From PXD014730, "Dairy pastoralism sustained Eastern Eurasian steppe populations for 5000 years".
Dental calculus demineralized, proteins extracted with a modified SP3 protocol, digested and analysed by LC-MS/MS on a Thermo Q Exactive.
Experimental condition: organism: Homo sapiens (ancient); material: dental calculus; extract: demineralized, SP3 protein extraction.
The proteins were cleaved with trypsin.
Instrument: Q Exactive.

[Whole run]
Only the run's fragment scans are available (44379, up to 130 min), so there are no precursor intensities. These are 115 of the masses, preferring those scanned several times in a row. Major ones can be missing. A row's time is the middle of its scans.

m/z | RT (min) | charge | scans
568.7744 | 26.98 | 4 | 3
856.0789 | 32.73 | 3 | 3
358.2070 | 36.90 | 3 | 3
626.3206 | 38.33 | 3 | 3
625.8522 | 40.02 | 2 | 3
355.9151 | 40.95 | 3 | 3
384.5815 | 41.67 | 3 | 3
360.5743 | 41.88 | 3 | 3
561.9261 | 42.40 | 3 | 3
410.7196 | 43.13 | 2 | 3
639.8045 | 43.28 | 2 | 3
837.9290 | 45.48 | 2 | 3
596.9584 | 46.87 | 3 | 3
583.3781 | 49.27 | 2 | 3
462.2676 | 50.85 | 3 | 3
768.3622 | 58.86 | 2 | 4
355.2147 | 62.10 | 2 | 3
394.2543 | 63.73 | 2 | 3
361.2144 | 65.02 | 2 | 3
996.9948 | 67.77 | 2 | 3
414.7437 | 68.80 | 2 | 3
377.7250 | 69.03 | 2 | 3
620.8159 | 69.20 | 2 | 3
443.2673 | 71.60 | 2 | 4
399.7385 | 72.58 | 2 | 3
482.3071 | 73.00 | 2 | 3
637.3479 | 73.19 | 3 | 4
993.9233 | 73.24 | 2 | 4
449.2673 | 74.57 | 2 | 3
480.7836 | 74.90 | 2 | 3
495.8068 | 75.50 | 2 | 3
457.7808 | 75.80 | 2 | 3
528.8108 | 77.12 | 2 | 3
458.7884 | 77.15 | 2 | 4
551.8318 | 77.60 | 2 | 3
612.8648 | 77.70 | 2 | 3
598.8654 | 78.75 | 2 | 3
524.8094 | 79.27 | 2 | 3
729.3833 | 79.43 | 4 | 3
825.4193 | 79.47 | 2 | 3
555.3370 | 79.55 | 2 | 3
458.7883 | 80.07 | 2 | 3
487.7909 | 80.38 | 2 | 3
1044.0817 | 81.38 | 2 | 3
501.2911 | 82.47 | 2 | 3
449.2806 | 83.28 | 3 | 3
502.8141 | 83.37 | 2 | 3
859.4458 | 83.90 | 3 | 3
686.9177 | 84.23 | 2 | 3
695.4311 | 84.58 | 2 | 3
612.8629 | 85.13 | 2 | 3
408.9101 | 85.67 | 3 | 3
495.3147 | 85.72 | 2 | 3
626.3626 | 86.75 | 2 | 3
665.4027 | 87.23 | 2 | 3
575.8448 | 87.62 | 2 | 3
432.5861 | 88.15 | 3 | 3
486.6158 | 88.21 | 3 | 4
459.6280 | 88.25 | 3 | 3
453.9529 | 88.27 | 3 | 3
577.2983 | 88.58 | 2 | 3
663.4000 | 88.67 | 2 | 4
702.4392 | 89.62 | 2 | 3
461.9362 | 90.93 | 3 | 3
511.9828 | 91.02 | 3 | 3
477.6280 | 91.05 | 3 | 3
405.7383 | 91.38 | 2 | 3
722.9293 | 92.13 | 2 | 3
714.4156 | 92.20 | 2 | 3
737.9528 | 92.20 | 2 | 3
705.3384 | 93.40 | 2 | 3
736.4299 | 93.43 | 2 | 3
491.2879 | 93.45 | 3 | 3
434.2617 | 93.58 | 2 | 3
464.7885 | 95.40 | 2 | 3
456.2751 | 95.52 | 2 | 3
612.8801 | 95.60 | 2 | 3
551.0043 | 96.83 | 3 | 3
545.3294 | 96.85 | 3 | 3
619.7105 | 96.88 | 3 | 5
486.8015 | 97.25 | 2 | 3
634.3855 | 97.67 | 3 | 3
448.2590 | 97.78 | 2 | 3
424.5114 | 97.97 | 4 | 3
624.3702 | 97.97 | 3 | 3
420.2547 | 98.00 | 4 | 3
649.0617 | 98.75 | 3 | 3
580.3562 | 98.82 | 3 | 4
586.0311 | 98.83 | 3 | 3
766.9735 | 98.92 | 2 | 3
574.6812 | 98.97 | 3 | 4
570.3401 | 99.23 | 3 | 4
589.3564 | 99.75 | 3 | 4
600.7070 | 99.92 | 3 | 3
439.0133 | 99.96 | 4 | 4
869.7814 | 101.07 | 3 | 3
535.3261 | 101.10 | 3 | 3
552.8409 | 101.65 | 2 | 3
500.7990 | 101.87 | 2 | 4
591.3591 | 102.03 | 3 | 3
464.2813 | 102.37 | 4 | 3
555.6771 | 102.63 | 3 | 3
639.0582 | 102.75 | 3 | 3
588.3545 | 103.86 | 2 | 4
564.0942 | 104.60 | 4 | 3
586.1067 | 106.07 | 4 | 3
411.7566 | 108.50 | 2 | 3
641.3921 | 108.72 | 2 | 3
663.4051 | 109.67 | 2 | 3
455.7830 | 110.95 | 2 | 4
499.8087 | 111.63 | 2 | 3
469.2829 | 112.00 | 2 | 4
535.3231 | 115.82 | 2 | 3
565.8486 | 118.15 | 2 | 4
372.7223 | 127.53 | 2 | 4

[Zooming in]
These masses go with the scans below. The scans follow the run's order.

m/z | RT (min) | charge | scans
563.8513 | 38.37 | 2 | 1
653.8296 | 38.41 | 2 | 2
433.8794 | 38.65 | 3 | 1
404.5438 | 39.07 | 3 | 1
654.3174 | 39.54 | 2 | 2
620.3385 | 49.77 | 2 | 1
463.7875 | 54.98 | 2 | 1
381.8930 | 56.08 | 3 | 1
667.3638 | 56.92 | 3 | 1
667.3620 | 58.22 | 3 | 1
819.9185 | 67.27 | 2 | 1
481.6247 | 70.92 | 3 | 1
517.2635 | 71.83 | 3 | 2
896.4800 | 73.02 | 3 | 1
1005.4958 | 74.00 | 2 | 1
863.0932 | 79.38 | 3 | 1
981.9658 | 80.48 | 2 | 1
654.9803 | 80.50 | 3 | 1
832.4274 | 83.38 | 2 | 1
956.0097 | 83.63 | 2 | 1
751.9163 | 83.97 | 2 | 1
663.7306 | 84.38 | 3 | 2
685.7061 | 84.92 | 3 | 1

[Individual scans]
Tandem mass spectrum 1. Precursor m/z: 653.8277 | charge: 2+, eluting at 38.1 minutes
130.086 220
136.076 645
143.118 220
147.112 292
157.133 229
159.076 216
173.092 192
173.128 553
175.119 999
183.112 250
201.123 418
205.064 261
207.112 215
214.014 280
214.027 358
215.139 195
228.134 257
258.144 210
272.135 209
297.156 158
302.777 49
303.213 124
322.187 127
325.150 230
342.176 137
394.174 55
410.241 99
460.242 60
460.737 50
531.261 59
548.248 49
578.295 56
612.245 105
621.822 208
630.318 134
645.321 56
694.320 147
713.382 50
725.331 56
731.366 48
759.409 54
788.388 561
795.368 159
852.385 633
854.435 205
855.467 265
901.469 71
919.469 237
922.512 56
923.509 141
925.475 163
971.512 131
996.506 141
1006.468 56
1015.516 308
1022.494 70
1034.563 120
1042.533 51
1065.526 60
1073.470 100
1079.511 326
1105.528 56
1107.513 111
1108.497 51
Leading candidate: LNGGLGTSM[Oxidation]GLDR (95%)
Fragment ions:
130.086 220 ?
136.076 645 ?
143.118 220 ?
147.112 292 ?
157.133 229 ?
159.076 216 ?
173.092 192 ?
173.128 553 ?
175.119 999 y1
183.112 250 ?
201.123 418 ?
205.064 261 ?
207.112 215 ?
214.014 280 ?
214.027 358 ?
215.139 195 ?
228.134 257 b2
258.144 210 ?
272.135 209 y2-H2O
297.156 158 ?
302.777 49 ?
303.213 124 ?
322.187 127 ?
325.150 230 b4-NH3
342.176 137 b4
394.174 55 ?
410.241 99 ?
460.242 60 ?
460.737 50 ?
531.261 59 y11-H2O++
548.248 49 ?
578.295 56 ?
612.245 105 ?
621.822 208 precursor-CH4SO++
630.318 134 y6-CH4SO
645.321 56 ?
694.320 147 y6
713.382 50 ?
725.331 56 ?
731.366 48 y7-CH4SO
759.409 54 ?
788.388 561 y8-CH4SO
795.368 159 y7
852.385 633 y8
854.435 205 ?
855.467 265 ?
901.469 71 y9-CH4SO
919.469 237 ?
922.512 56 ?
923.509 141 ?
925.475 163 ?
971.512 131 ?
996.506 141 ?
1006.468 56 ?
1015.516 308 y11-CH4SO
1022.494 70 y10
1034.563 120 ?
1042.533 51 ?
1065.526 60 ?
1073.470 100 ?
1079.511 326 y11
1105.528 56 ?
1107.513 111 ?
1108.497 51 ?

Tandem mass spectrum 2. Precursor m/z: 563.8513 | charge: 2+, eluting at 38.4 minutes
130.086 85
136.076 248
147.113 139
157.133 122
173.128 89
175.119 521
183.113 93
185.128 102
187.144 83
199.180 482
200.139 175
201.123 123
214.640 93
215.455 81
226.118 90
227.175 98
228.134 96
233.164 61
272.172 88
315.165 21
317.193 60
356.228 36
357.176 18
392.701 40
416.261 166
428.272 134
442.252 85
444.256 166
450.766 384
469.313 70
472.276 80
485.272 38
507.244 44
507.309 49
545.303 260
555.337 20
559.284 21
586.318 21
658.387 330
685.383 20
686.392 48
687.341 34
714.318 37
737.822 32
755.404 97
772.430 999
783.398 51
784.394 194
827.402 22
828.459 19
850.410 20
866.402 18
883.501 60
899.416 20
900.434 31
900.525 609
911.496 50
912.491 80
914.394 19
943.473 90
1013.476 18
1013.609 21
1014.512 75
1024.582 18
Leading candidate: LIKNIEVAAR (99%)
Fragment ions:
130.086 85 ?
136.076 248 ?
147.113 139 ?
157.133 122 ?
173.128 89 ?
175.119 521 y1
183.113 93 ?
185.128 102 ?
187.144 83 ?
199.180 482 a2
200.139 175 int. NI-CO
201.123 123 ?
214.640 93 ?
215.455 81 ?
226.118 90 ?
227.175 98 b2
228.134 96 int. NI
233.164 61 ?
272.172 88 ?
315.165 21 ?
317.193 60 y3
356.228 36 int. IKN
357.176 18 int. NIE
392.701 40 ?
416.261 166 y4
428.272 134 ?
442.252 85 y8-NH3++
444.256 166 ?
450.766 384 y8++
469.313 70 b4
472.276 80 ?
485.272 38 int. KNIE
507.244 44 ?
507.309 49 y9++
545.303 260 y5
555.337 20 precursor-NH3++
559.284 21 ?
586.318 21 ?
658.387 330 y6
685.383 20 ?
686.392 48 ?
687.341 34 ?
714.318 37 ?
737.822 32 ?
755.404 97 y7-NH3
772.430 999 y7
783.398 51 ?
784.394 194 ?
827.402 22 ?
828.459 19 ?
850.410 20 ?
866.402 18 ?
883.501 60 y8-NH3
899.416 20 ?
900.434 31 ?
900.525 609 y8
911.496 50 ?
912.491 80 ?
914.394 19 ?
943.473 90 ?
1013.476 18 ?
1013.609 21 y9
1014.512 75 ?
1024.582 18 ?

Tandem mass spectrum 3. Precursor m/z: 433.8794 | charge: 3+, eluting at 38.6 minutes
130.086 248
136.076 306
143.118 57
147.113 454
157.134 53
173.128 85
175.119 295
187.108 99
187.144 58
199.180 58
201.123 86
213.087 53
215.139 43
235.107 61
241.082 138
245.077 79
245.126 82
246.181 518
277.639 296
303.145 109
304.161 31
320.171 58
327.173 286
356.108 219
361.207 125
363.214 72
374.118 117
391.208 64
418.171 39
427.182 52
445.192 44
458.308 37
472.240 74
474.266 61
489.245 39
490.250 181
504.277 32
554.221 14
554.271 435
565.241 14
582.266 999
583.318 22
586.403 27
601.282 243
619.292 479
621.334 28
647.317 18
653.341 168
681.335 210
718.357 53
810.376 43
Leading candidate: YRDFVEEDVK (99%)
Fragment ions:
130.086 248 y1-NH3
136.076 306 imm Y
143.118 57 ?
147.113 454 y1
157.134 53 ?
173.128 85 ?
175.119 295 ?
187.108 99 ?
187.144 58 ?
199.180 58 ?
201.123 86 ?
213.087 53 ?
215.139 43 ?
235.107 61 ?
241.082 138 ?
245.077 79 int. ED
245.126 82 ?
246.181 518 y2
277.639 296 ?
303.145 109 b2-NH3
304.161 31 ?
320.171 58 b2
327.173 286 ?
356.108 219 int. EED-H2O
361.207 125 y3
363.214 72 ?
374.118 117 int. EED
391.208 64 ?
418.171 39 b3-NH3
427.182 52 ?
445.192 44 ?
458.308 37 ?
472.240 74 y4-H2O
474.266 61 ?
489.245 39 ?
490.250 181 y4
504.277 32 ?
554.221 14 ?
554.271 435 a4
565.241 14 b4-NH3
582.266 999 b4
583.318 22 ?
586.403 27 ?
601.282 243 y5-H2O
619.292 479 y5
621.334 28 ?
647.317 18 ?
653.341 168 a5
681.335 210 b5
718.357 53 y6
810.376 43 b6

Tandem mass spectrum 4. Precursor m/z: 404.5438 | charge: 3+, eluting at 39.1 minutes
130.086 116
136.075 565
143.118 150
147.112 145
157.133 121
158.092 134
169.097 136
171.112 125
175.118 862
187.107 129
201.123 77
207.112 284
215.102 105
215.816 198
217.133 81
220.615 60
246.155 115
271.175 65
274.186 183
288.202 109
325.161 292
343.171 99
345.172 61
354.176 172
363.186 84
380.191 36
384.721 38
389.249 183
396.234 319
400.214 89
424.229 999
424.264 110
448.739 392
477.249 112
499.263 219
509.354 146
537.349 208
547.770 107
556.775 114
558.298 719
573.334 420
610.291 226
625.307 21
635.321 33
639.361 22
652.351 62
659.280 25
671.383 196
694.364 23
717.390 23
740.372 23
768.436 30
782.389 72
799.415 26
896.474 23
Leading candidate: VDTPFYTGRR (95%)
Fragment ions:
130.086 116 ?
136.075 565 imm Y
143.118 150 ?
147.112 145 ?
157.133 121 ?
158.092 134 y1-NH3
169.097 136 ?
171.112 125 ?
175.118 862 y1
187.107 129 a2
201.123 77 ?
207.112 284 ?
215.102 105 b2
215.816 198 ?
217.133 81 ?
220.615 60 ?
246.155 115 ?
271.175 65 ?
274.186 183 ?
288.202 109 ?
325.161 292 ?
343.171 99 ?
345.172 61 ?
354.176 172 ?
363.186 84 ?
380.191 36 ?
384.721 38 ?
389.249 183 ?
396.234 319 ?
400.214 89 y6++
424.229 999 ?
424.264 110 ?
448.739 392 y7++
477.249 112 ?
499.263 219 y8++
509.354 146 ?
537.349 208 ?
547.770 107 y9-H2O++
556.775 114 y9++
558.298 719 ?
573.334 420 ?
610.291 226 ?
625.307 21 ?
635.321 33 y5-NH3
639.361 22 ?
652.351 62 y5
659.280 25 ?
671.383 196 ?
694.364 23 ?
717.390 23 ?
740.372 23 ?
768.436 30 ?
782.389 72 y6-NH3
799.415 26 y6
896.474 23 y7

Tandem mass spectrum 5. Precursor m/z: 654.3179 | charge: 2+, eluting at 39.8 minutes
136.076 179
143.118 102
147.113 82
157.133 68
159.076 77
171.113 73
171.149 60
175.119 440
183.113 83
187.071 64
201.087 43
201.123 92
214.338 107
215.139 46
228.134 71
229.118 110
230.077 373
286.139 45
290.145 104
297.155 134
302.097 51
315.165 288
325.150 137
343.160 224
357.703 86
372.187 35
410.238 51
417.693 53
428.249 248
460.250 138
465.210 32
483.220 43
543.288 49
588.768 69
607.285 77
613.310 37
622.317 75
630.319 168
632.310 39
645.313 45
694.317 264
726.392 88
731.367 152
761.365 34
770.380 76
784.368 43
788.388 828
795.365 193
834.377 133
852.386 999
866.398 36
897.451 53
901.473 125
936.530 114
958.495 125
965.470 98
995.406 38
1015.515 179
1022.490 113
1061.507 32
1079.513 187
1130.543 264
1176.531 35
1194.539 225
Compared with scan 1, the neutral mass is about 0.98 Da heavier. Recurring here: scan 1's y1, y6, y7, y8, y10 and y11. Shifted by that mass: that scan's b2 to 229.118, b4 to 343.160.
Leading candidate: LN[Deamidated]GGLGTSM[Oxidation]GLDR (99%)
Fragment ions:
136.076 179 ?
143.118 102 int. GL-CO
147.113 82 ?
157.133 68 ?
159.076 77 int. GT
171.113 73 int. GL
171.149 60 ?
175.119 440 y1
183.113 83 ?
187.071 64 ?
201.087 43 ?
201.123 92 a2
214.338 107 ?
215.139 46 ?
228.134 71 int. GGL
229.118 110 b2
230.077 373 int. N[Deamidated]GG
286.139 45 b3
290.145 104 y2
297.155 134 ?
302.097 51 ?
315.165 288 a4
325.150 137 b4-H2O
343.160 224 b4
357.703 86 ?
372.187 35 ?
410.238 51 ?
417.693 53 y8-H2O++
428.249 248 ?
460.250 138 y4
465.210 32 ?
483.220 43 ?
543.288 49 y5-CH4SO
588.768 69 y12-H2O++
607.285 77 y5
613.310 37 ?
622.317 75 precursor-CH4SO++
630.319 168 y6-CH4SO
632.310 39 ?
645.313 45 precursor-H2O++
694.317 264 y6
726.392 88 ?
731.367 152 y7-CH4SO
761.365 34 ?
770.380 76 ?
784.368 43 ?
788.388 828 y8-CH4SO
795.365 193 y7
834.377 133 y8-H2O
852.386 999 y8
866.398 36 ?
897.451 53 ?
901.473 125 y9-CH4SO
936.530 114 ?
958.495 125 y10-CH4SO
965.470 98 y9
995.406 38 ?
1015.515 179 y11-CH4SO
1022.490 113 y10
1061.507 32 y11-H2O
1079.513 187 y11
1130.543 264 y12-CH4SO
1176.531 35 y12-H2O
1194.539 225 y12

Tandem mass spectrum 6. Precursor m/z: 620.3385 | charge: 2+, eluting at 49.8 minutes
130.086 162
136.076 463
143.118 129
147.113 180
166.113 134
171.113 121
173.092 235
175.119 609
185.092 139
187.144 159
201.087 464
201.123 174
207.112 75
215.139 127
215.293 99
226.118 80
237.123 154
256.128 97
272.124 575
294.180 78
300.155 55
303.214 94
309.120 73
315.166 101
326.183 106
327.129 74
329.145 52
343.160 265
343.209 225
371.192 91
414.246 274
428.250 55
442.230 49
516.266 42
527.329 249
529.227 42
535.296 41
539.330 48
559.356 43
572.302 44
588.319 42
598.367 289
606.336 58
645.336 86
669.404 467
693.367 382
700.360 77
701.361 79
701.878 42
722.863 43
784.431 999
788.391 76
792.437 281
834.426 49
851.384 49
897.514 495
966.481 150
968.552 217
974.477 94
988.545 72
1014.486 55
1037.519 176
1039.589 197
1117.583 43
Leading candidate: AEAAIDAALAPAR (99%)
Fragment ions:
130.086 162 ?
136.076 463 ?
143.118 129 ?
147.113 180 ?
166.113 134 ?
171.113 121 ?
173.092 235 a2
175.119 609 y1
185.092 139 ?
187.144 159 ?
201.087 464 b2
201.123 174 ?
207.112 75 ?
215.139 127 ?
215.293 99 ?
226.118 80 ?
237.123 154 ?
256.128 97 ?
272.124 575 b3
294.180 78 ?
300.155 55 int. AID
303.214 94 ?
309.120 73 ?
315.166 101 a4
326.183 106 y3-NH3
327.129 74 ?
329.145 52 ?
343.160 265 b4
343.209 225 y3
371.192 91 int. AAID
414.246 274 y4
428.250 55 ?
442.230 49 ?
516.266 42 ?
527.329 249 y5
529.227 42 ?
535.296 41 ?
539.330 48 ?
559.356 43 ?
572.302 44 ?
588.319 42 ?
598.367 289 y6
606.336 58 ?
645.336 86 ?
669.404 467 y7
693.367 382 ?
700.360 77 ?
701.361 79 ?
701.878 42 ?
722.863 43 ?
784.431 999 y8
788.391 76 ?
792.437 281 ?
834.426 49 ?
851.384 49 ?
897.514 495 y9
966.481 150 ?
968.552 217 y10
974.477 94 ?
988.545 72 ?
1014.486 55 ?
1037.519 176 ?
1039.589 197 y11
1117.583 43 ?

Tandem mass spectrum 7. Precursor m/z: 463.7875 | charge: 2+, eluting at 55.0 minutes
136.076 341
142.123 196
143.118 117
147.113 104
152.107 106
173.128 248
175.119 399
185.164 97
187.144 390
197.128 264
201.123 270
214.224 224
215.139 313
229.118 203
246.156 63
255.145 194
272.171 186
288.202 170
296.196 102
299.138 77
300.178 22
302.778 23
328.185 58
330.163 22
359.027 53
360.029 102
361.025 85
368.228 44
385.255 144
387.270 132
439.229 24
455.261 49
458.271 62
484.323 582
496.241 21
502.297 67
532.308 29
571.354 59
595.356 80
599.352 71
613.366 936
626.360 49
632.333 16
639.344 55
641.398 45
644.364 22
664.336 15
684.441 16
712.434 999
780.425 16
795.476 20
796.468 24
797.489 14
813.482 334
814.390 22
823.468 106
Leading candidate: LTVEVLPR (99%)
Fragment ions:
136.076 341 ?
142.123 196 ?
143.118 117 ?
147.113 104 ?
152.107 106 ?
173.128 248 int. TV-CO
175.119 399 y1
185.164 97 ?
187.144 390 a2
197.128 264 b2-H2O
201.123 270 int. TV
214.224 224 ?
215.139 313 b2
229.118 203 int. VE
246.156 63 ?
255.145 194 y2-NH3
272.171 186 y2
288.202 170 ?
296.196 102 b3-H2O
299.138 77 ?
300.178 22 ?
302.778 23 ?
328.185 58 int. VEV
330.163 22 int. TVE
359.027 53 ?
360.029 102 ?
361.025 85 ?
368.228 44 y3-NH3
385.255 144 y3
387.270 132 ?
439.229 24 ?
455.261 49 ?
458.271 62 ?
484.323 582 y4
496.241 21 ?
502.297 67 ?
532.308 29 ?
571.354 59 ?
595.356 80 y5-H2O
599.352 71 ?
613.366 936 y5
626.360 49 ?
632.333 16 ?
639.344 55 ?
641.398 45 ?
644.364 22 ?
664.336 15 ?
684.441 16 ?
712.434 999 y6
780.425 16 ?
795.476 20 y7-H2O
796.468 24 ?
797.489 14 ?
813.482 334 y7
814.390 22 ?
823.468 106 ?

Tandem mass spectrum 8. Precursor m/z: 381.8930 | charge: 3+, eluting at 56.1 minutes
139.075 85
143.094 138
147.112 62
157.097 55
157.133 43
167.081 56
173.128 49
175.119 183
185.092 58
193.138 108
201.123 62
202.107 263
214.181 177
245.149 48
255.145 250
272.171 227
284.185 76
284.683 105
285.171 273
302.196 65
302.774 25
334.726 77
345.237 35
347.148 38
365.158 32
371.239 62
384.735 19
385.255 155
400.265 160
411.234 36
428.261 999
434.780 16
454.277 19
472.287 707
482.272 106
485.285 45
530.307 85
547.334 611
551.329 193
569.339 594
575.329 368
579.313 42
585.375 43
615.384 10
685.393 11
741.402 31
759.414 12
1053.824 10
Leading candidate: RTLGFPSLPR (99%)
Fragment ions:
139.075 85 ?
143.094 138 ?
147.112 62 ?
157.097 55 int. PS-CO
157.133 43 ?
167.081 56 int. PS-H2O
173.128 49 int. SL-CO
175.119 183 y1
185.092 58 int. PS
193.138 108 ?
201.123 62 int. SL
202.107 263 ?
214.181 177 ?
245.149 48 ?
255.145 250 y2-NH3
272.171 227 y2
284.185 76 ?
284.683 105 ?
285.171 273 y5++
302.196 65 ?
302.774 25 ?
334.726 77 ?
345.237 35 ?
347.148 38 ?
365.158 32 ?
371.239 62 b3
384.735 19 ?
385.255 155 y3
400.265 160 a4
411.234 36 b4-NH3
428.261 999 b4
434.780 16 ?
454.277 19 y4-H2O
472.287 707 y4
482.272 106 ?
485.285 45 ?
530.307 85 ?
547.334 611 a5
551.329 193 y5-H2O
569.339 594 y5
575.329 368 b5
579.313 42 ?
585.375 43 ?
615.384 10 ?
685.393 11 ?
741.402 31 b7-H2O
759.414 12 b7
1053.824 10 ?

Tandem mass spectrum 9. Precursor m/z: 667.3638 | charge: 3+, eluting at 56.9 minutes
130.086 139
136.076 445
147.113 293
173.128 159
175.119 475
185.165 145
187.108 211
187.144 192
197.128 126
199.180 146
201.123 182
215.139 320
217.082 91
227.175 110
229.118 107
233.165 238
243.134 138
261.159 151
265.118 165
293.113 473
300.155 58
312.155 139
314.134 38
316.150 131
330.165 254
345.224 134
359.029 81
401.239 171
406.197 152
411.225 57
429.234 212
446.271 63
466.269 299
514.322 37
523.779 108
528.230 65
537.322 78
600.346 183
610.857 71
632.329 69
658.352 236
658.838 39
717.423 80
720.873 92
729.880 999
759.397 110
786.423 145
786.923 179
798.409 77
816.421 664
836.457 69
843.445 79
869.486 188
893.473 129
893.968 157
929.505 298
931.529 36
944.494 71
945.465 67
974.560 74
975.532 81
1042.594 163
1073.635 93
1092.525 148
Leading candidate: LTDVIPSEVDTTSRLTPR (90%)
Fragment ions:
130.086 139 ?
136.076 445 ?
147.113 293 ?
173.128 159 ?
175.119 475 y1
185.165 145 ?
187.108 211 ?
187.144 192 a2
197.128 126 b2-H2O
199.180 146 ?
201.123 182 ?
215.139 320 b2
217.082 91 ?
227.175 110 ?
229.118 107 ?
233.165 238 ?
243.134 138 ?
261.159 151 ?
265.118 165 ?
293.113 473 ?
300.155 58 ?
312.155 139 b3-H2O
314.134 38 int. PSE
316.150 131 int. TDV
330.165 254 b3
345.224 134 ?
359.029 81 ?
401.239 171 a4
406.197 152 ?
411.225 57 b4-H2O
429.234 212 b4
446.271 63 ?
466.269 299 y8++
514.322 37 ?
523.779 108 y9++
528.230 65 int. PSEVD
537.322 78 ?
600.346 183 ?
610.857 71 ?
632.329 69 ?
658.352 236 ?
658.838 39 ?
717.423 80 ?
720.873 92 y13-H2O++
729.880 999 y13++
759.397 110 ?
786.423 145 y14++
786.923 179 y14++ isotope
798.409 77 ?
816.421 664 ?
836.457 69 ?
843.445 79 ?
869.486 188 ?
893.473 129 y16++
893.968 157 y16++ isotope
929.505 298 ?
931.529 36 y8
944.494 71 ?
945.465 67 ?
974.560 74 ?
975.532 81 ?
1042.594 163 ?
1073.635 93 ?
1092.525 148 ?

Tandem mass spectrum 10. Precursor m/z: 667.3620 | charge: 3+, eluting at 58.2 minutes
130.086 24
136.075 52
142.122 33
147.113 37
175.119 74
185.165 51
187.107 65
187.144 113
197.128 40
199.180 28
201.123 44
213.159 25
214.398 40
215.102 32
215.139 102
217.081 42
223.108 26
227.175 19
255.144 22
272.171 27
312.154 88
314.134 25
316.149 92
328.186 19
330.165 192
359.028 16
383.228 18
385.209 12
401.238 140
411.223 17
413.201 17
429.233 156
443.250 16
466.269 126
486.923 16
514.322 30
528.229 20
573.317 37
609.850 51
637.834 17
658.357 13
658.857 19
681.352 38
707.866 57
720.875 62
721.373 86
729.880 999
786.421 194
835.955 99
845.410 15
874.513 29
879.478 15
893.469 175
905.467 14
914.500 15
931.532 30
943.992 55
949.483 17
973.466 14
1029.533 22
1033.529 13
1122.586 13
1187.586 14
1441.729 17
The same precursor as scan 9. Shared peaks include that scan's b3, b4, y1, y8, y8++, y13++, y14++ and y16++.
Leading candidate: LTDVIPSEVDTTSRLTPR (99%)
Fragment ions:
130.086 24 ?
136.075 52 ?
142.122 33 ?
147.113 37 ?
175.119 74 y1
185.165 51 int. VI-CO
187.107 65 int. DV-CO
187.144 113 a2
197.128 40 b2-H2O
199.180 28 ?
201.123 44 ?
213.159 25 int. VI
214.398 40 ?
215.102 32 int. DV
215.139 102 b2
217.081 42 int. TD
223.108 26 ?
227.175 19 ?
255.144 22 y2-NH3
272.171 27 y2
312.154 88 b3-H2O
314.134 25 int. PSE
316.149 92 int. TDV
328.186 19 int. DVI
330.165 192 b3
359.028 16 ?
383.228 18 ?
385.209 12 ?
401.238 140 a4
411.223 17 b4-H2O
413.201 17 int. PSEV
429.233 156 b4
443.250 16 ?
466.269 126 y8++
486.923 16 ?
514.322 30 ?
528.229 20 int. PSEVD
573.317 37 y10++
609.850 51 ?
637.834 17 y11++
658.357 13 ?
658.857 19 ?
681.352 38 y12++
707.866 57 ?
720.875 62 y13-H2O++
721.373 86 y13-NH3++
729.880 999 y13++
786.421 194 y14++
835.955 99 y15++
845.410 15 ?
874.513 29 ?
879.478 15 ?
893.469 175 y16++
905.467 14 ?
914.500 15 y8-NH3
931.532 30 y8
943.992 55 y17++
949.483 17 ?
973.466 14 ?
1029.533 22 y9-NH3
1033.529 13 ?
1122.586 13 ?
1187.586 14 ?
1441.729 17 y13-NH3

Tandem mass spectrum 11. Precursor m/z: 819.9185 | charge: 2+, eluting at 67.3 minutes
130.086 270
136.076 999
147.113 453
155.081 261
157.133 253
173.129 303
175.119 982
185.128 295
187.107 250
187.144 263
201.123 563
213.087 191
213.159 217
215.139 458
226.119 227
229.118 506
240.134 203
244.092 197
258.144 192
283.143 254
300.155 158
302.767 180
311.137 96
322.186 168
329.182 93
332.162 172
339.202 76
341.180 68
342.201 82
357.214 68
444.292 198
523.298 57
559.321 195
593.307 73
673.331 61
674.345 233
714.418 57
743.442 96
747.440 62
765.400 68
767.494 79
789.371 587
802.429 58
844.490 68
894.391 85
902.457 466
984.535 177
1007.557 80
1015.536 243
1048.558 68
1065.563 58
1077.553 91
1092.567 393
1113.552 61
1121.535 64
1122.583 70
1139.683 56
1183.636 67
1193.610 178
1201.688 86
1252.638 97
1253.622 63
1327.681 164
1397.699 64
Leading candidate: YFSGPALIDDDVVAR as its M+1 isotope (99%)
Fragment ions:
130.086 270 ?
136.076 999 imm Y
147.113 453 ?
155.081 261 ?
157.133 253 ?
173.129 303 ?
175.119 982 y1
185.128 295 ?
187.107 250 ?
187.144 263 ?
201.123 563 ?
213.087 191 ?
213.159 217 ?
215.139 458 ?
226.119 227 int. GPA
229.118 506 ?
240.134 203 ?
244.092 197 ?
258.144 192 ?
283.143 254 a2
300.155 158 ?
302.767 180 ?
311.137 96 b2
322.186 168 ?
329.182 93 ?
332.162 172 ?
339.202 76 int. GPAL
341.180 68 ?
342.201 82 int. LID
357.214 68 ?
444.292 198 y4
523.298 57 ?
559.321 195 y5
593.307 73 ?
673.331 61 ?
674.345 233 y6
714.418 57 ?
743.442 96 ?
747.440 62 ?
765.400 68 ?
767.494 79 ?
789.371 587 y7
802.429 58 ?
844.490 68 ?
894.391 85 ?
902.457 466 y8
984.535 177 ?
1007.557 80 ?
1015.536 243 y9
1048.558 68 ?
1065.563 58 ?
1077.553 91 ?
1092.567 393 ?
1113.552 61 ?
1121.535 64 ?
1122.583 70 ?
1139.683 56 ?
1183.636 67 y11
1193.610 178 ?
1201.688 86 ?
1252.638 97 ?
1253.622 63 ?
1327.681 164 y13
1397.699 64 ?

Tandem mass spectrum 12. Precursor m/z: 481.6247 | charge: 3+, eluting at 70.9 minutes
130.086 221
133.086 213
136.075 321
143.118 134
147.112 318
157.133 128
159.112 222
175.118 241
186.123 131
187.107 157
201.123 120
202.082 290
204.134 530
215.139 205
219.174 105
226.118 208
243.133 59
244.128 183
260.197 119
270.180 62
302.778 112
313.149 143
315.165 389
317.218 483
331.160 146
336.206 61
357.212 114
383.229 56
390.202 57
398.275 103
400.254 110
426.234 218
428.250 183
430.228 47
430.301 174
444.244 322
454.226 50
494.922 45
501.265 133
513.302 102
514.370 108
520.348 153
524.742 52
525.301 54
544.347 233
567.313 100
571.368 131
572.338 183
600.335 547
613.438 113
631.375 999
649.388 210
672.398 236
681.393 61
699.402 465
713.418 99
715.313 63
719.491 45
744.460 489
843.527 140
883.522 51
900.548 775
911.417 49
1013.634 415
Leading candidate: VSDKLGVISNLLGK (99%)
Fragment ions:
130.086 221 y1-NH3
133.086 213 ?
136.075 321 ?
143.118 134 ?
147.112 318 y1
157.133 128 ?
159.112 222 y3++
175.118 241 ?
186.123 131 y2-H2O
187.107 157 b2
201.123 120 int. IS
202.082 290 int. SN
204.134 530 y2
215.139 205 ?
219.174 105 ?
226.118 208 ?
243.133 59 ?
244.128 183 int. DK
260.197 119 ?
270.180 62 int. LGV
302.778 112 ?
313.149 143 int. SDK-H2O
315.165 389 int. ISN
317.218 483 y3
331.160 146 int. SDK
336.206 61 ?
357.212 114 int. DKL
383.229 56 ?
390.202 57 ?
398.275 103 int. KLGV
400.254 110 ?
426.234 218 ?
428.250 183 int. ISNL
430.228 47 b4
430.301 174 y4
444.244 322 int. SDKL
454.226 50 ?
494.922 45 ?
501.265 133 ?
513.302 102 ?
514.370 108 ?
520.348 153 ?
524.742 52 ?
525.301 54 b5-H2O
544.347 233 y5
567.313 100 ?
571.368 131 y11++
572.338 183 a6
600.335 547 b6
613.438 113 ?
631.375 999 y6
649.388 210 ?
672.398 236 y13++
681.393 61 b7-H2O
699.402 465 b7
713.418 99 ?
715.313 63 ?
719.491 45 ?
744.460 489 y7
843.527 140 y8
883.522 51 y9-NH3
900.548 775 y9
911.417 49 ?
1013.634 415 y10

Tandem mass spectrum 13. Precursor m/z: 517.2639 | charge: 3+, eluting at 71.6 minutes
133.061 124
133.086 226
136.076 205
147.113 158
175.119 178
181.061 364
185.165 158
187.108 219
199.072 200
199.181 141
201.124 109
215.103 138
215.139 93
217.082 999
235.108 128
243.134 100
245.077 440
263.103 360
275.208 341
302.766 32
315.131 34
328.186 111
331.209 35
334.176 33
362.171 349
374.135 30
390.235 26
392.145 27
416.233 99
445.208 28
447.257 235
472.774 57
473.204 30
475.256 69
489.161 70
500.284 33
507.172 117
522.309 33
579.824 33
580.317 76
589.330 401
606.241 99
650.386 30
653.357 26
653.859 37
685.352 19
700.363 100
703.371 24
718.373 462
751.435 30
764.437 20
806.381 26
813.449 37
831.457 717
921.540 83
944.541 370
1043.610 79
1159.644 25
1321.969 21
Leading candidate: DEFDVILEAAGDKK (99%)
Fragment ions:
133.061 124 ?
133.086 226 ?
136.076 205 ?
147.113 158 y1
175.119 178 ?
181.061 364 ?
185.165 158 ?
187.108 219 y3-NH3++
199.072 200 ?
199.181 141 ?
201.124 109 ?
215.103 138 int. DV
215.139 93 int. LE-CO
217.082 999 a2
235.108 128 int. FD-CO
243.134 100 int. LE
245.077 440 b2
263.103 360 int. FD
275.208 341 y2
302.766 32 ?
315.131 34 int. AAGD
328.186 111 int. DVI
331.209 35 ?
334.176 33 ?
362.171 349 int. FDV
374.135 30 b3-H2O
390.235 26 y3
392.145 27 b3
416.233 99 y8++
445.208 28 ?
447.257 235 y4
472.774 57 y9++
473.204 30 ?
475.256 69 int. FDVI
489.161 70 b4-H2O
500.284 33 y5-H2O
507.172 117 b4
522.309 33 y10++
579.824 33 y11++
580.317 76 ?
589.330 401 y6
606.241 99 b5
650.386 30 ?
653.357 26 y12++
653.859 37 y12++ isotope
685.352 19 ?
700.363 100 y7-H2O
703.371 24 ?
718.373 462 y7
751.435 30 ?
764.437 20 ?
806.381 26 ?
813.449 37 y8-H2O
831.457 717 y8
921.540 83 ?
944.541 370 y9
1043.610 79 y10
1159.644 25 ?
1321.969 21 ?

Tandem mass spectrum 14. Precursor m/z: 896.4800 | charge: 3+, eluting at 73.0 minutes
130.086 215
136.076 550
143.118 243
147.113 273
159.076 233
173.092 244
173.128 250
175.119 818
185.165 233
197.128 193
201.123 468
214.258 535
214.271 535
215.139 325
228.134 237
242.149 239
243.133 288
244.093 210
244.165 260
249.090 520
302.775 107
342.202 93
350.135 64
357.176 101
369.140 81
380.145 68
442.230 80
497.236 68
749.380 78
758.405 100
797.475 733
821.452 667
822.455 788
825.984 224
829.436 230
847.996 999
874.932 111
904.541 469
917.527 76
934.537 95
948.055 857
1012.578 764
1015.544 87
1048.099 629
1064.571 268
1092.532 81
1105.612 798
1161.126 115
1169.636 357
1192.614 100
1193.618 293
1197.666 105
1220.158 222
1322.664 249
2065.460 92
Leading candidate: M[Oxidation]TTQDAESITPTSLINVRPVSAAIR (90%)
Fragment ions:
130.086 215 ?
136.076 550 ?
143.118 243 ?
147.113 273 ?
159.076 233 int. SA
173.092 244 ?
173.128 250 int. SI-CO
175.119 818 y1
185.165 233 ?
197.128 193 int. PV
201.123 468 int. SI
214.258 535 ?
214.271 535 ?
215.139 325 int. IT
228.134 237 int. IN
242.149 239 ?
243.133 288 ?
244.093 210 int. QD
244.165 260 ?
249.090 520 b2
302.775 107 ?
342.202 93 ?
350.135 64 b3
357.176 101 ?
369.140 81 ?
380.145 68 ?
442.230 80 ?
497.236 68 ?
749.380 78 ?
758.405 100 ?
797.475 733 y15++
821.452 667 ?
822.455 788 ?
825.984 224 ?
829.436 230 ?
847.996 999 y16++
874.932 111 ?
904.541 469 y17++
917.527 76 ?
934.537 95 ?
948.055 857 y18++
1012.578 764 y19++
1015.544 87 ?
1048.099 629 y20++
1064.571 268 ?
1092.532 81 ?
1105.612 798 y21++
1161.126 115 y22-NH3++
1169.636 357 y22++
1192.614 100 ?
1193.618 293 ?
1197.666 105 ?
1220.158 222 y23++
1322.664 249 ?
2065.460 92 ?

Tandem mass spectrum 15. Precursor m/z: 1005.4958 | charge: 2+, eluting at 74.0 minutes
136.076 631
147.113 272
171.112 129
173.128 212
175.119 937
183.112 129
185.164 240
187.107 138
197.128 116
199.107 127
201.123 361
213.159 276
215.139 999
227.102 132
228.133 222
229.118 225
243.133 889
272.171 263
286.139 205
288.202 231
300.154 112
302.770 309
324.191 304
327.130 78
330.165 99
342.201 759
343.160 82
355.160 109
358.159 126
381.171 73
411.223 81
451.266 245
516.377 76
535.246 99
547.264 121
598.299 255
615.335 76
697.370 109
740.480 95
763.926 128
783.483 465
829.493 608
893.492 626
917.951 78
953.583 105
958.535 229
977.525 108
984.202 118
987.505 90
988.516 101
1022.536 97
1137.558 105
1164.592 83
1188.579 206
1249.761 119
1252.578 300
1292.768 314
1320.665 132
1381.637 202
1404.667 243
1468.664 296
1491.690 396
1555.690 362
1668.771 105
Leading candidate: Q[Deamidated]IVLSSEN[Deamidated]DEPVVM[Oxidation]YLR (99%)
Fragment ions:
136.076 631 imm Y
147.113 272 ?
171.112 129 ?
173.128 212 int. LS-CO
175.119 937 y1
183.112 129 int. LS-H2O
185.164 240 int. IV-CO
187.107 138 ?
197.128 116 int. PV
199.107 127 int. EP-CO
201.123 361 int. LS
213.159 276 int. IV
215.139 999 a2
227.102 132 int. EP
228.133 222 ?
229.118 225 ?
243.133 889 b2
272.171 263 ?
286.139 205 ?
288.202 231 y2
300.154 112 ?
302.770 309 ?
324.191 304 b3-H2O
327.130 78 ?
330.165 99 ?
342.201 759 b3
343.160 82 ?
355.160 109 ?
358.159 126 ?
381.171 73 ?
411.223 81 ?
451.266 245 y3
516.377 76 ?
535.246 99 ?
547.264 121 ?
598.299 255 y4
615.335 76 ?
697.370 109 y5
740.480 95 ?
763.926 128 ?
783.483 465 ?
829.493 608 y7-CH4SO
893.492 626 y7
917.951 78 ?
953.583 105 ?
958.535 229 y8-CH4SO
977.525 108 ?
984.202 118 ?
987.505 90 ?
988.516 101 ?
1022.536 97 y8
1137.558 105 y9
1164.592 83 ?
1188.579 206 y10-CH4SO
1249.761 119 ?
1252.578 300 y10
1292.768 314 ?
1320.665 132 ?
1381.637 202 y11
1404.667 243 y12-CH4SO
1468.664 296 y12
1491.690 396 y13-CH4SO
1555.690 362 y13
1668.771 105 y14

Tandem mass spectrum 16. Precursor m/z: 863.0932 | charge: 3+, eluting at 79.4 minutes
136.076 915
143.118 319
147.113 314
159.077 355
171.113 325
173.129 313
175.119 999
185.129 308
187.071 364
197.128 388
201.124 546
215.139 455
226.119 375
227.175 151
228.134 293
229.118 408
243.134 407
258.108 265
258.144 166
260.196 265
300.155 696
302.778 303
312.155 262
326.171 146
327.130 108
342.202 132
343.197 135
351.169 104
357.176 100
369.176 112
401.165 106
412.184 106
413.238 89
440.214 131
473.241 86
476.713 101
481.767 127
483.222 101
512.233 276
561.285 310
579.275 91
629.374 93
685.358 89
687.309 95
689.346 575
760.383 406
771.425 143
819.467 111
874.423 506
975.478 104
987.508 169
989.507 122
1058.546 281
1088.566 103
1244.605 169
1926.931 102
Leading candidate: ADLLSAN[Deamidated]GGIFGPQGEALNAGAADDIK as its M+1 isotope (60%); else ADLLSAN[Deamidated]GGIFGPQ[Deamidated]GEALNAGAADDIK (15%); else ADLLSANGGIFGPQ[Deamidated]GEALNAGAADDIK as its M+1 isotope (10%)
Fragment ions (first sequence):
136.076 915 ?
143.118 319 ?
147.113 314 y1
159.077 355 a2
171.113 325 ?
173.129 313 ?
175.119 999 ?
185.129 308 ?
187.071 364 b2
197.128 388 ?
201.124 546 ?
215.139 455 ?
226.119 375 ?
227.175 151 ?
228.134 293 int. GGI
229.118 408 ?
243.134 407 ?
258.108 265 int. GEA
258.144 166 ?
260.196 265 y2
300.155 696 b3
302.778 303 ?
312.155 262 ?
326.171 146 ?
327.130 108 ?
342.202 132 int. DLL
343.197 135 ?
351.169 104 ?
357.176 100 ?
369.176 112 ?
401.165 106 ?
412.184 106 int. PQGE
413.238 89 b4
440.214 131 ?
473.241 86 ?
476.713 101 ?
481.767 127 ?
483.222 101 int. PQGEA
512.233 276 ?
561.285 310 y5
579.275 91 ?
629.374 93 ?
685.358 89 ?
687.309 95 ?
689.346 575 y7
760.383 406 y8
771.425 143 ?
819.467 111 ?
874.423 506 y9
975.478 104 ?
987.508 169 y10
989.507 122 ?
1058.546 281 y11
1088.566 103 ?
1244.605 169 y13
1926.931 102 ?

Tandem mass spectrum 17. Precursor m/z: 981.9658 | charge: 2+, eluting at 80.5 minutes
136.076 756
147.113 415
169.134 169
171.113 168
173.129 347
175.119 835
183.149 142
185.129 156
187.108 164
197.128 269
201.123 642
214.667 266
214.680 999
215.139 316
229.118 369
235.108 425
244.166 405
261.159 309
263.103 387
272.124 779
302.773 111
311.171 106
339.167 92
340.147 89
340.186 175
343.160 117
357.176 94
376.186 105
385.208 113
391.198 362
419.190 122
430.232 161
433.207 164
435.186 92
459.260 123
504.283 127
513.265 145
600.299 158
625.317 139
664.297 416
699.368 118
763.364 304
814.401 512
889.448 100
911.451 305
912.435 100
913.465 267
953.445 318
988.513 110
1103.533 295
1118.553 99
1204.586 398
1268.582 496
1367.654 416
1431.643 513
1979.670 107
Leading candidate: GVDFLYTDVW[Trp->Kynurenin]VSM[Oxidation]GEPK (90%)
Fragment ions:
136.076 756 imm Y
147.113 415 y1
169.134 169 ?
171.113 168 ?
173.129 347 ?
175.119 835 ?
183.149 142 ?
185.129 156 ?
187.108 164 ?
197.128 269 ?
201.123 642 ?
214.667 266 ?
214.680 999 ?
215.139 316 ?
229.118 369 ?
235.108 425 ?
244.166 405 y2
261.159 309 ?
263.103 387 ?
272.124 779 b3
302.773 111 ?
311.171 106 ?
339.167 92 ?
340.147 89 ?
340.186 175 ?
343.160 117 ?
357.176 94 ?
376.186 105 int. DFL
385.208 113 ?
391.198 362 a4
419.190 122 b4
430.232 161 y4
433.207 164 ?
435.186 92 ?
459.260 123 ?
504.283 127 ?
513.265 145 y5-CH4SO
600.299 158 y6-CH4SO
625.317 139 ?
664.297 416 y6
699.368 118 y7-CH4SO
763.364 304 y7
814.401 512 ?
889.448 100 ?
911.451 305 ?
912.435 100 ?
913.465 267 ?
953.445 318 y8
988.513 110 y9-CH4SO
1103.533 295 y10-CH4SO
1118.553 99 ?
1204.586 398 y11-CH4SO
1268.582 496 y11
1367.654 416 y12-CH4SO
1431.643 513 y12
1979.670 107 ?

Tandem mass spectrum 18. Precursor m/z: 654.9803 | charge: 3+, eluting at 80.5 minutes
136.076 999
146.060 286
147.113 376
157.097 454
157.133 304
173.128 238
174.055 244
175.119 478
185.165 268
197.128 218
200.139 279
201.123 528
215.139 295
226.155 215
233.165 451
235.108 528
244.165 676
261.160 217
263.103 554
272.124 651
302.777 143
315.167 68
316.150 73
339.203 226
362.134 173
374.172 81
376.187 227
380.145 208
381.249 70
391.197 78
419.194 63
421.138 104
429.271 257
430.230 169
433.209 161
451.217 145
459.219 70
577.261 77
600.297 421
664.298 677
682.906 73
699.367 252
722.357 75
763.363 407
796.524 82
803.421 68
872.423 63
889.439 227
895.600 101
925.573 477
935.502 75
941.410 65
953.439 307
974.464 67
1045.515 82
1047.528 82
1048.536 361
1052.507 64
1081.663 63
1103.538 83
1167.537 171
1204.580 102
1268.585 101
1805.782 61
Same neutral mass as scan 17, in a different charge state and at about the same time. The peaks in common include scan 17's b4, y1, y2, y4, y6, y7, y8 and y11.
Leading candidate: GVDFLYTDVW[Trp->Kynurenin]VSM[Oxidation]GEPK (90%)
Fragment ions:
136.076 999 imm Y
146.060 286 ?
147.113 376 y1
157.097 454 b2
157.133 304 ?
173.128 238 ?
174.055 244 ?
175.119 478 ?
185.165 268 ?
197.128 218 ?
200.139 279 ?
201.123 528 ?
215.139 295 ?
226.155 215 y2-H2O
233.165 451 ?
235.108 528 ?
244.165 676 y2
261.160 217 ?
263.103 554 ?
272.124 651 b3
302.777 143 ?
315.167 68 ?
316.150 73 int. TDV
339.203 226 ?
362.134 173 int. YTD-H2O
374.172 81 ?
376.187 227 int. DFL
380.145 208 int. YTD
381.249 70 ?
391.197 78 a4
419.194 63 b4
421.138 104 int. SM[Oxidation]GE
429.271 257 ?
430.230 169 y4
433.209 161 ?
451.217 145 ?
459.219 70 ?
577.261 77 y5
600.297 421 y6-CH4SO
664.298 677 y6
682.906 73 ?
699.367 252 y7-CH4SO
722.357 75 ?
763.363 407 y7
796.524 82 ?
803.421 68 ?
872.423 63 ?
889.439 227 y8-CH4SO
895.600 101 ?
925.573 477 ?
935.502 75 ?
941.410 65 ?
953.439 307 y8
974.464 67 ?
1045.515 82 ?
1047.528 82 ?
1048.536 361 ?
1052.507 64 y9
1081.663 63 ?
1103.538 83 y10-CH4SO
1167.537 171 y10
1204.580 102 y11-CH4SO
1268.585 101 y11
1805.782 61 ?

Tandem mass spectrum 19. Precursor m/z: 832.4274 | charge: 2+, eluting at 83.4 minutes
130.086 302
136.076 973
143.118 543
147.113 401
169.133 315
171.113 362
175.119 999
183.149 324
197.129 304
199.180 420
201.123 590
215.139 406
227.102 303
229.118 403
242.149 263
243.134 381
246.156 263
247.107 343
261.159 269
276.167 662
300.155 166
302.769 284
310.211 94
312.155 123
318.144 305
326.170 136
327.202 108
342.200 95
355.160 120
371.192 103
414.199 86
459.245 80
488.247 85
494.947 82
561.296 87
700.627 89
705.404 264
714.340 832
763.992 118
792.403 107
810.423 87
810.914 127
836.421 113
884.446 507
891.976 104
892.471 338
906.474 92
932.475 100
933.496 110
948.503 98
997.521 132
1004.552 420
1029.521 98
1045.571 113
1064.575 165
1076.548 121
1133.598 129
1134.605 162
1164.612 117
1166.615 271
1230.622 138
Leading candidate: unassigned

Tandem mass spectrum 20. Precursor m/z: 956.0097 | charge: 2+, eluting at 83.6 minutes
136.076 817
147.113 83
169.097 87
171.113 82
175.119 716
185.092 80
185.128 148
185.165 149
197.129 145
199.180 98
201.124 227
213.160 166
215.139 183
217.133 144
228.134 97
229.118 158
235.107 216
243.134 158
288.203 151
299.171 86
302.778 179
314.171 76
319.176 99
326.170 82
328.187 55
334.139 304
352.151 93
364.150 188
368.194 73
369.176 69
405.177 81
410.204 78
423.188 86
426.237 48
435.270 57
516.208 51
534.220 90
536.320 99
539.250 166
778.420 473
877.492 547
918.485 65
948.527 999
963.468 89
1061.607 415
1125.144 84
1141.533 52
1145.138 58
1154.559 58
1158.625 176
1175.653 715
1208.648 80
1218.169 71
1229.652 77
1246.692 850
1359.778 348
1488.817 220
Leading candidate: STYAELANLAVNQTFIR (90%)
Fragment ions:
136.076 817 imm Y
147.113 83 ?
169.097 87 ?
171.113 82 int. AV
175.119 716 y1
185.092 80 ?
185.128 148 int. LA
185.165 149 ?
197.129 145 ?
199.180 98 ?
201.124 227 ?
213.160 166 ?
215.139 183 int. EL-CO
217.133 144 ?
228.134 97 int. NL
229.118 158 ?
235.107 216 int. YA
243.134 158 int. EL
288.203 151 y2
299.171 86 int. LAN
302.778 179 ?
314.171 76 int. AEL
319.176 99 ?
326.170 82 ?
328.187 55 ?
334.139 304 b3-H2O
352.151 93 b3
364.150 188 int. YAE
368.194 73 ?
369.176 69 ?
405.177 81 b4-H2O
410.204 78 ?
423.188 86 b4
426.237 48 ?
435.270 57 y3
516.208 51 ?
534.220 90 b5-H2O
536.320 99 y4
539.250 166 ?
778.420 473 y6
877.492 547 y7
918.485 65 ?
948.527 999 y8
963.468 89 ?
1061.607 415 y9
1125.144 84 ?
1141.533 52 ?
1145.138 58 ?
1154.559 58 ?
1158.625 176 y10-NH3
1175.653 715 y10
1208.648 80 ?
1218.169 71 ?
1229.652 77 y11-NH3
1246.692 850 y11
1359.778 348 y12
1488.817 220 y13

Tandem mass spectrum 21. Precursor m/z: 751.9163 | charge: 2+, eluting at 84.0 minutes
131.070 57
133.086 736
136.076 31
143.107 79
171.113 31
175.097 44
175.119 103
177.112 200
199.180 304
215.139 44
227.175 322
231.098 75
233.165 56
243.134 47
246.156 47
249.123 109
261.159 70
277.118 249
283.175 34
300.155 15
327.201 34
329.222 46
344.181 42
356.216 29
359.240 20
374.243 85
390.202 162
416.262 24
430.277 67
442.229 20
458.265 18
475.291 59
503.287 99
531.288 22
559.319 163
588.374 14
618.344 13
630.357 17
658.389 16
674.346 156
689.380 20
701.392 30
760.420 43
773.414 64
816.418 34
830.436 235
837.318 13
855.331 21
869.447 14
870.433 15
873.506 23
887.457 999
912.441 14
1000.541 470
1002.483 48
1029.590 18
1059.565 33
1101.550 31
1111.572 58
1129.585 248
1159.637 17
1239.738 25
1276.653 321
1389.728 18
Leading candidate: ILFELGGVDEALAR (99%)
Fragment ions:
131.070 57 ?
133.086 736 ?
136.076 31 ?
143.107 79 ?
171.113 31 int. LG
175.097 44 ?
175.119 103 y1
177.112 200 ?
199.180 304 a2
215.139 44 int. EL-CO
227.175 322 b2
231.098 75 ?
233.165 56 int. LF-CO
243.134 47 int. EL
246.156 47 y2
249.123 109 int. FE-CO
261.159 70 int. LF
277.118 249 int. FE
283.175 34 ?
300.155 15 int. ELG
327.201 34 int. LGGV
329.222 46 ?
344.181 42 ?
356.216 29 ?
359.240 20 y3
374.243 85 b3
390.202 162 int. LFE
416.262 24 ?
430.277 67 y4
442.229 20 ?
458.265 18 ?
475.291 59 a4
503.287 99 b4
531.288 22 ?
559.319 163 y5
588.374 14 ?
618.344 13 ?
630.357 17 ?
658.389 16 ?
674.346 156 y6
689.380 20 ?
701.392 30 ?
760.420 43 ?
773.414 64 y7
816.418 34 ?
830.436 235 y8
837.318 13 ?
855.331 21 ?
869.447 14 y9-H2O
870.433 15 y9-NH3
873.506 23 ?
887.457 999 y9
912.441 14 ?
1000.541 470 y10
1002.483 48 ?
1029.590 18 ?
1059.565 33 ?
1101.550 31 ?
1111.572 58 y11-H2O
1129.585 248 y11
1159.637 17 ?
1239.738 25 ?
1276.653 321 y12
1389.728 18 y13

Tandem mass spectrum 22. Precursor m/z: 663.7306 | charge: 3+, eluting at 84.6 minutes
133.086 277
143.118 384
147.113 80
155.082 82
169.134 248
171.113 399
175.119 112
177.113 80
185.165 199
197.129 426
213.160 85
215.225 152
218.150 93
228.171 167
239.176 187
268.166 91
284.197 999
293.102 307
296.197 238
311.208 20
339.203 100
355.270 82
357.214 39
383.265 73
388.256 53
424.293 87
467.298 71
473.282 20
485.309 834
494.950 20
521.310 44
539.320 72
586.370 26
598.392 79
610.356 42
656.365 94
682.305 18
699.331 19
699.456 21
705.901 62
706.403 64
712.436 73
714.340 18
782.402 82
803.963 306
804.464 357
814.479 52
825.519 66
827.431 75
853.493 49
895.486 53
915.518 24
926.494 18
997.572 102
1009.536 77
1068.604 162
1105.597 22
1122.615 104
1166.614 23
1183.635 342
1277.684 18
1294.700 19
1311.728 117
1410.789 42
Leading candidate: GLLVPVVKN[Deamidated]AGDLNIPGLAK (99%)
Fragment ions:
133.086 277 ?
143.118 384 a2
147.113 80 y1
155.082 82 int. PG
169.134 248 int. VP-CO
171.113 399 b2
175.119 112 ?
177.113 80 ?
185.165 199 int. LV-CO
197.129 426 int. VP
213.160 85 int. LV
215.225 152 ?
218.150 93 y2
228.171 167 int. VK
239.176 187 ?
268.166 91 int. IPG
284.197 999 b3
293.102 307 ?
296.197 238 int. VPV
311.208 20 ?
339.203 100 int. PGLA
355.270 82 a4
357.214 39 ?
383.265 73 b4
388.256 53 y4
424.293 87 int. PVVK
467.298 71 ?
473.282 20 ?
485.309 834 y5
494.950 20 ?
521.310 44 ?
539.320 72 int. PVVKN[Deamidated]
586.370 26 ?
598.392 79 y6
610.356 42 int. PVVKN[Deamidated]A
656.365 94 y13++
682.305 18 ?
699.331 19 ?
699.456 21 ?
705.901 62 y14++
706.403 64 y14++ isotope
712.436 73 y7
714.340 18 ?
782.402 82 ?
803.963 306 y16++
804.464 357 y16++ isotope
814.479 52 ?
825.519 66 y8
827.431 75 ?
853.493 49 y17++
895.486 53 ?
915.518 24 ?
926.494 18 ?
997.572 102 y10
1009.536 77 ?
1068.604 162 y11
1105.597 22 ?
1122.615 104 ?
1166.614 23 y12-NH3
1183.635 342 y12
1277.684 18 ?
1294.700 19 y13-NH3
1311.728 117 y13
1410.789 42 y14

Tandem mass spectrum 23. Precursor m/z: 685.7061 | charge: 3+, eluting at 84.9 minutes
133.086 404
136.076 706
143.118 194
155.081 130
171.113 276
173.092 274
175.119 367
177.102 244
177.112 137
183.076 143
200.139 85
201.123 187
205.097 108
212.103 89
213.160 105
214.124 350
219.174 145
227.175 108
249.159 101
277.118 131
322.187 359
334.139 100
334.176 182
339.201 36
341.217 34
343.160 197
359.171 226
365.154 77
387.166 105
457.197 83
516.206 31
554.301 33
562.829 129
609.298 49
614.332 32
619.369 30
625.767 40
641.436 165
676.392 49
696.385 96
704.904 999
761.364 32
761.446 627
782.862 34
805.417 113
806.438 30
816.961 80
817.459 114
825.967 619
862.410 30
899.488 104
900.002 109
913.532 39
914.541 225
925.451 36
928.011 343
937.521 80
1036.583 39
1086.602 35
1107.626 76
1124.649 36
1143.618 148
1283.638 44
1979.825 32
Leading candidate: EAGFEIGNIAVQLVGERPR (99%)
Fragment ions:
133.086 404 ?
136.076 706 ?
143.118 194 int. IG-CO
155.081 130 ?
171.113 276 int. IG
173.092 274 a2
175.119 367 y1
177.102 244 int. GF-CO
177.112 137 ?
183.076 143 b2-H2O
200.139 85 ?
201.123 187 ?
205.097 108 int. GF
212.103 89 ?
213.160 105 int. LV
214.124 350 ?
219.174 145 ?
227.175 108 ?
249.159 101 ?
277.118 131 int. FE
322.187 359 ?
334.139 100 int. GFE
334.176 182 ?
339.201 36 ?
341.217 34 int. VQL
343.160 197 ?
359.171 226 ?
365.154 77 ?
387.166 105 b4-H2O
457.197 83 ?
516.206 31 b5-H2O
554.301 33 ?
562.829 129 y10++
609.298 49 ?
614.332 32 y5
619.369 30 y11++
625.767 40 ?
641.436 165 ?
676.392 49 y12++
696.385 96 y6-NH3
704.904 999 y13++
761.364 32 ?
761.446 627 y14++
782.862 34 ?
805.417 113 ?
806.438 30 ?
816.961 80 y15-H2O++
817.459 114 y15-NH3++
825.967 619 y15++
862.410 30 ?
899.488 104 ?
900.002 109 ?
913.532 39 ?
914.541 225 ?
925.451 36 ?
928.011 343 y17++
937.521 80 y8-NH3
1036.583 39 y9-NH3
1086.602 35 ?
1107.626 76 y10-NH3
1124.649 36 y10
1143.618 148 ?
1283.638 44 ?
1979.825 32 ?

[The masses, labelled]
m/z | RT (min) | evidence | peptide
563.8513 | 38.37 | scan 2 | LIKNIEVAAR
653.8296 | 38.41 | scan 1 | LNGGLGTSM[Oxidation]GLDR
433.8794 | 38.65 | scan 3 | YRDFVEEDVK
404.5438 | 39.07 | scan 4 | VDTPFYTGRR
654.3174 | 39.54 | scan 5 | LN[Deamidated]GGLGTSM[Oxidation]GLDR
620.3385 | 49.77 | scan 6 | AEAAIDAALAPAR
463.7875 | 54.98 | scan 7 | LTVEVLPR
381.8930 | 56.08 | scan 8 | RTLGFPSLPR
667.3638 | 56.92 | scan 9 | LTDVIPSEVDTTSRLTPR
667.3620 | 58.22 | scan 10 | LTDVIPSEVDTTSRLTPR
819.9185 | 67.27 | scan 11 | YFSGPALIDDDVVAR as its M+1 isotope
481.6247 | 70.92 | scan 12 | VSDKLGVISNLLGK
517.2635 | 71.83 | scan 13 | DEFDVILEAAGDKK
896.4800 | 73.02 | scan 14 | M[Oxidation]TTQDAESITPTSLINVRPVSAAIR
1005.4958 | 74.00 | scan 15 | Q[Deamidated]IVLSSEN[Deamidated]DEPVVM[Oxidation]YLR
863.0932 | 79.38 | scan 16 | ADLLSAN[Deamidated]GGIFGPQGEALNAGAADDIK as its M+1 isotope (uncertain)
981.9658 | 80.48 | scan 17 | GVDFLYTDVW[Trp->Kynurenin]VSM[Oxidation]GEPK
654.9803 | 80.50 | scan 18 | GVDFLYTDVW[Trp->Kynurenin]VSM[Oxidation]GEPK
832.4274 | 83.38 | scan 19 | unassigned
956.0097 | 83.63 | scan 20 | STYAELANLAVNQTFIR
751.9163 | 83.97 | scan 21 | ILFELGGVDEALAR
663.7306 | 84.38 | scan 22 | GLLVPVVKN[Deamidated]AGDLNIPGLAK
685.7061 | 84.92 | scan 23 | EAGFEIGNIAVQLVGERPR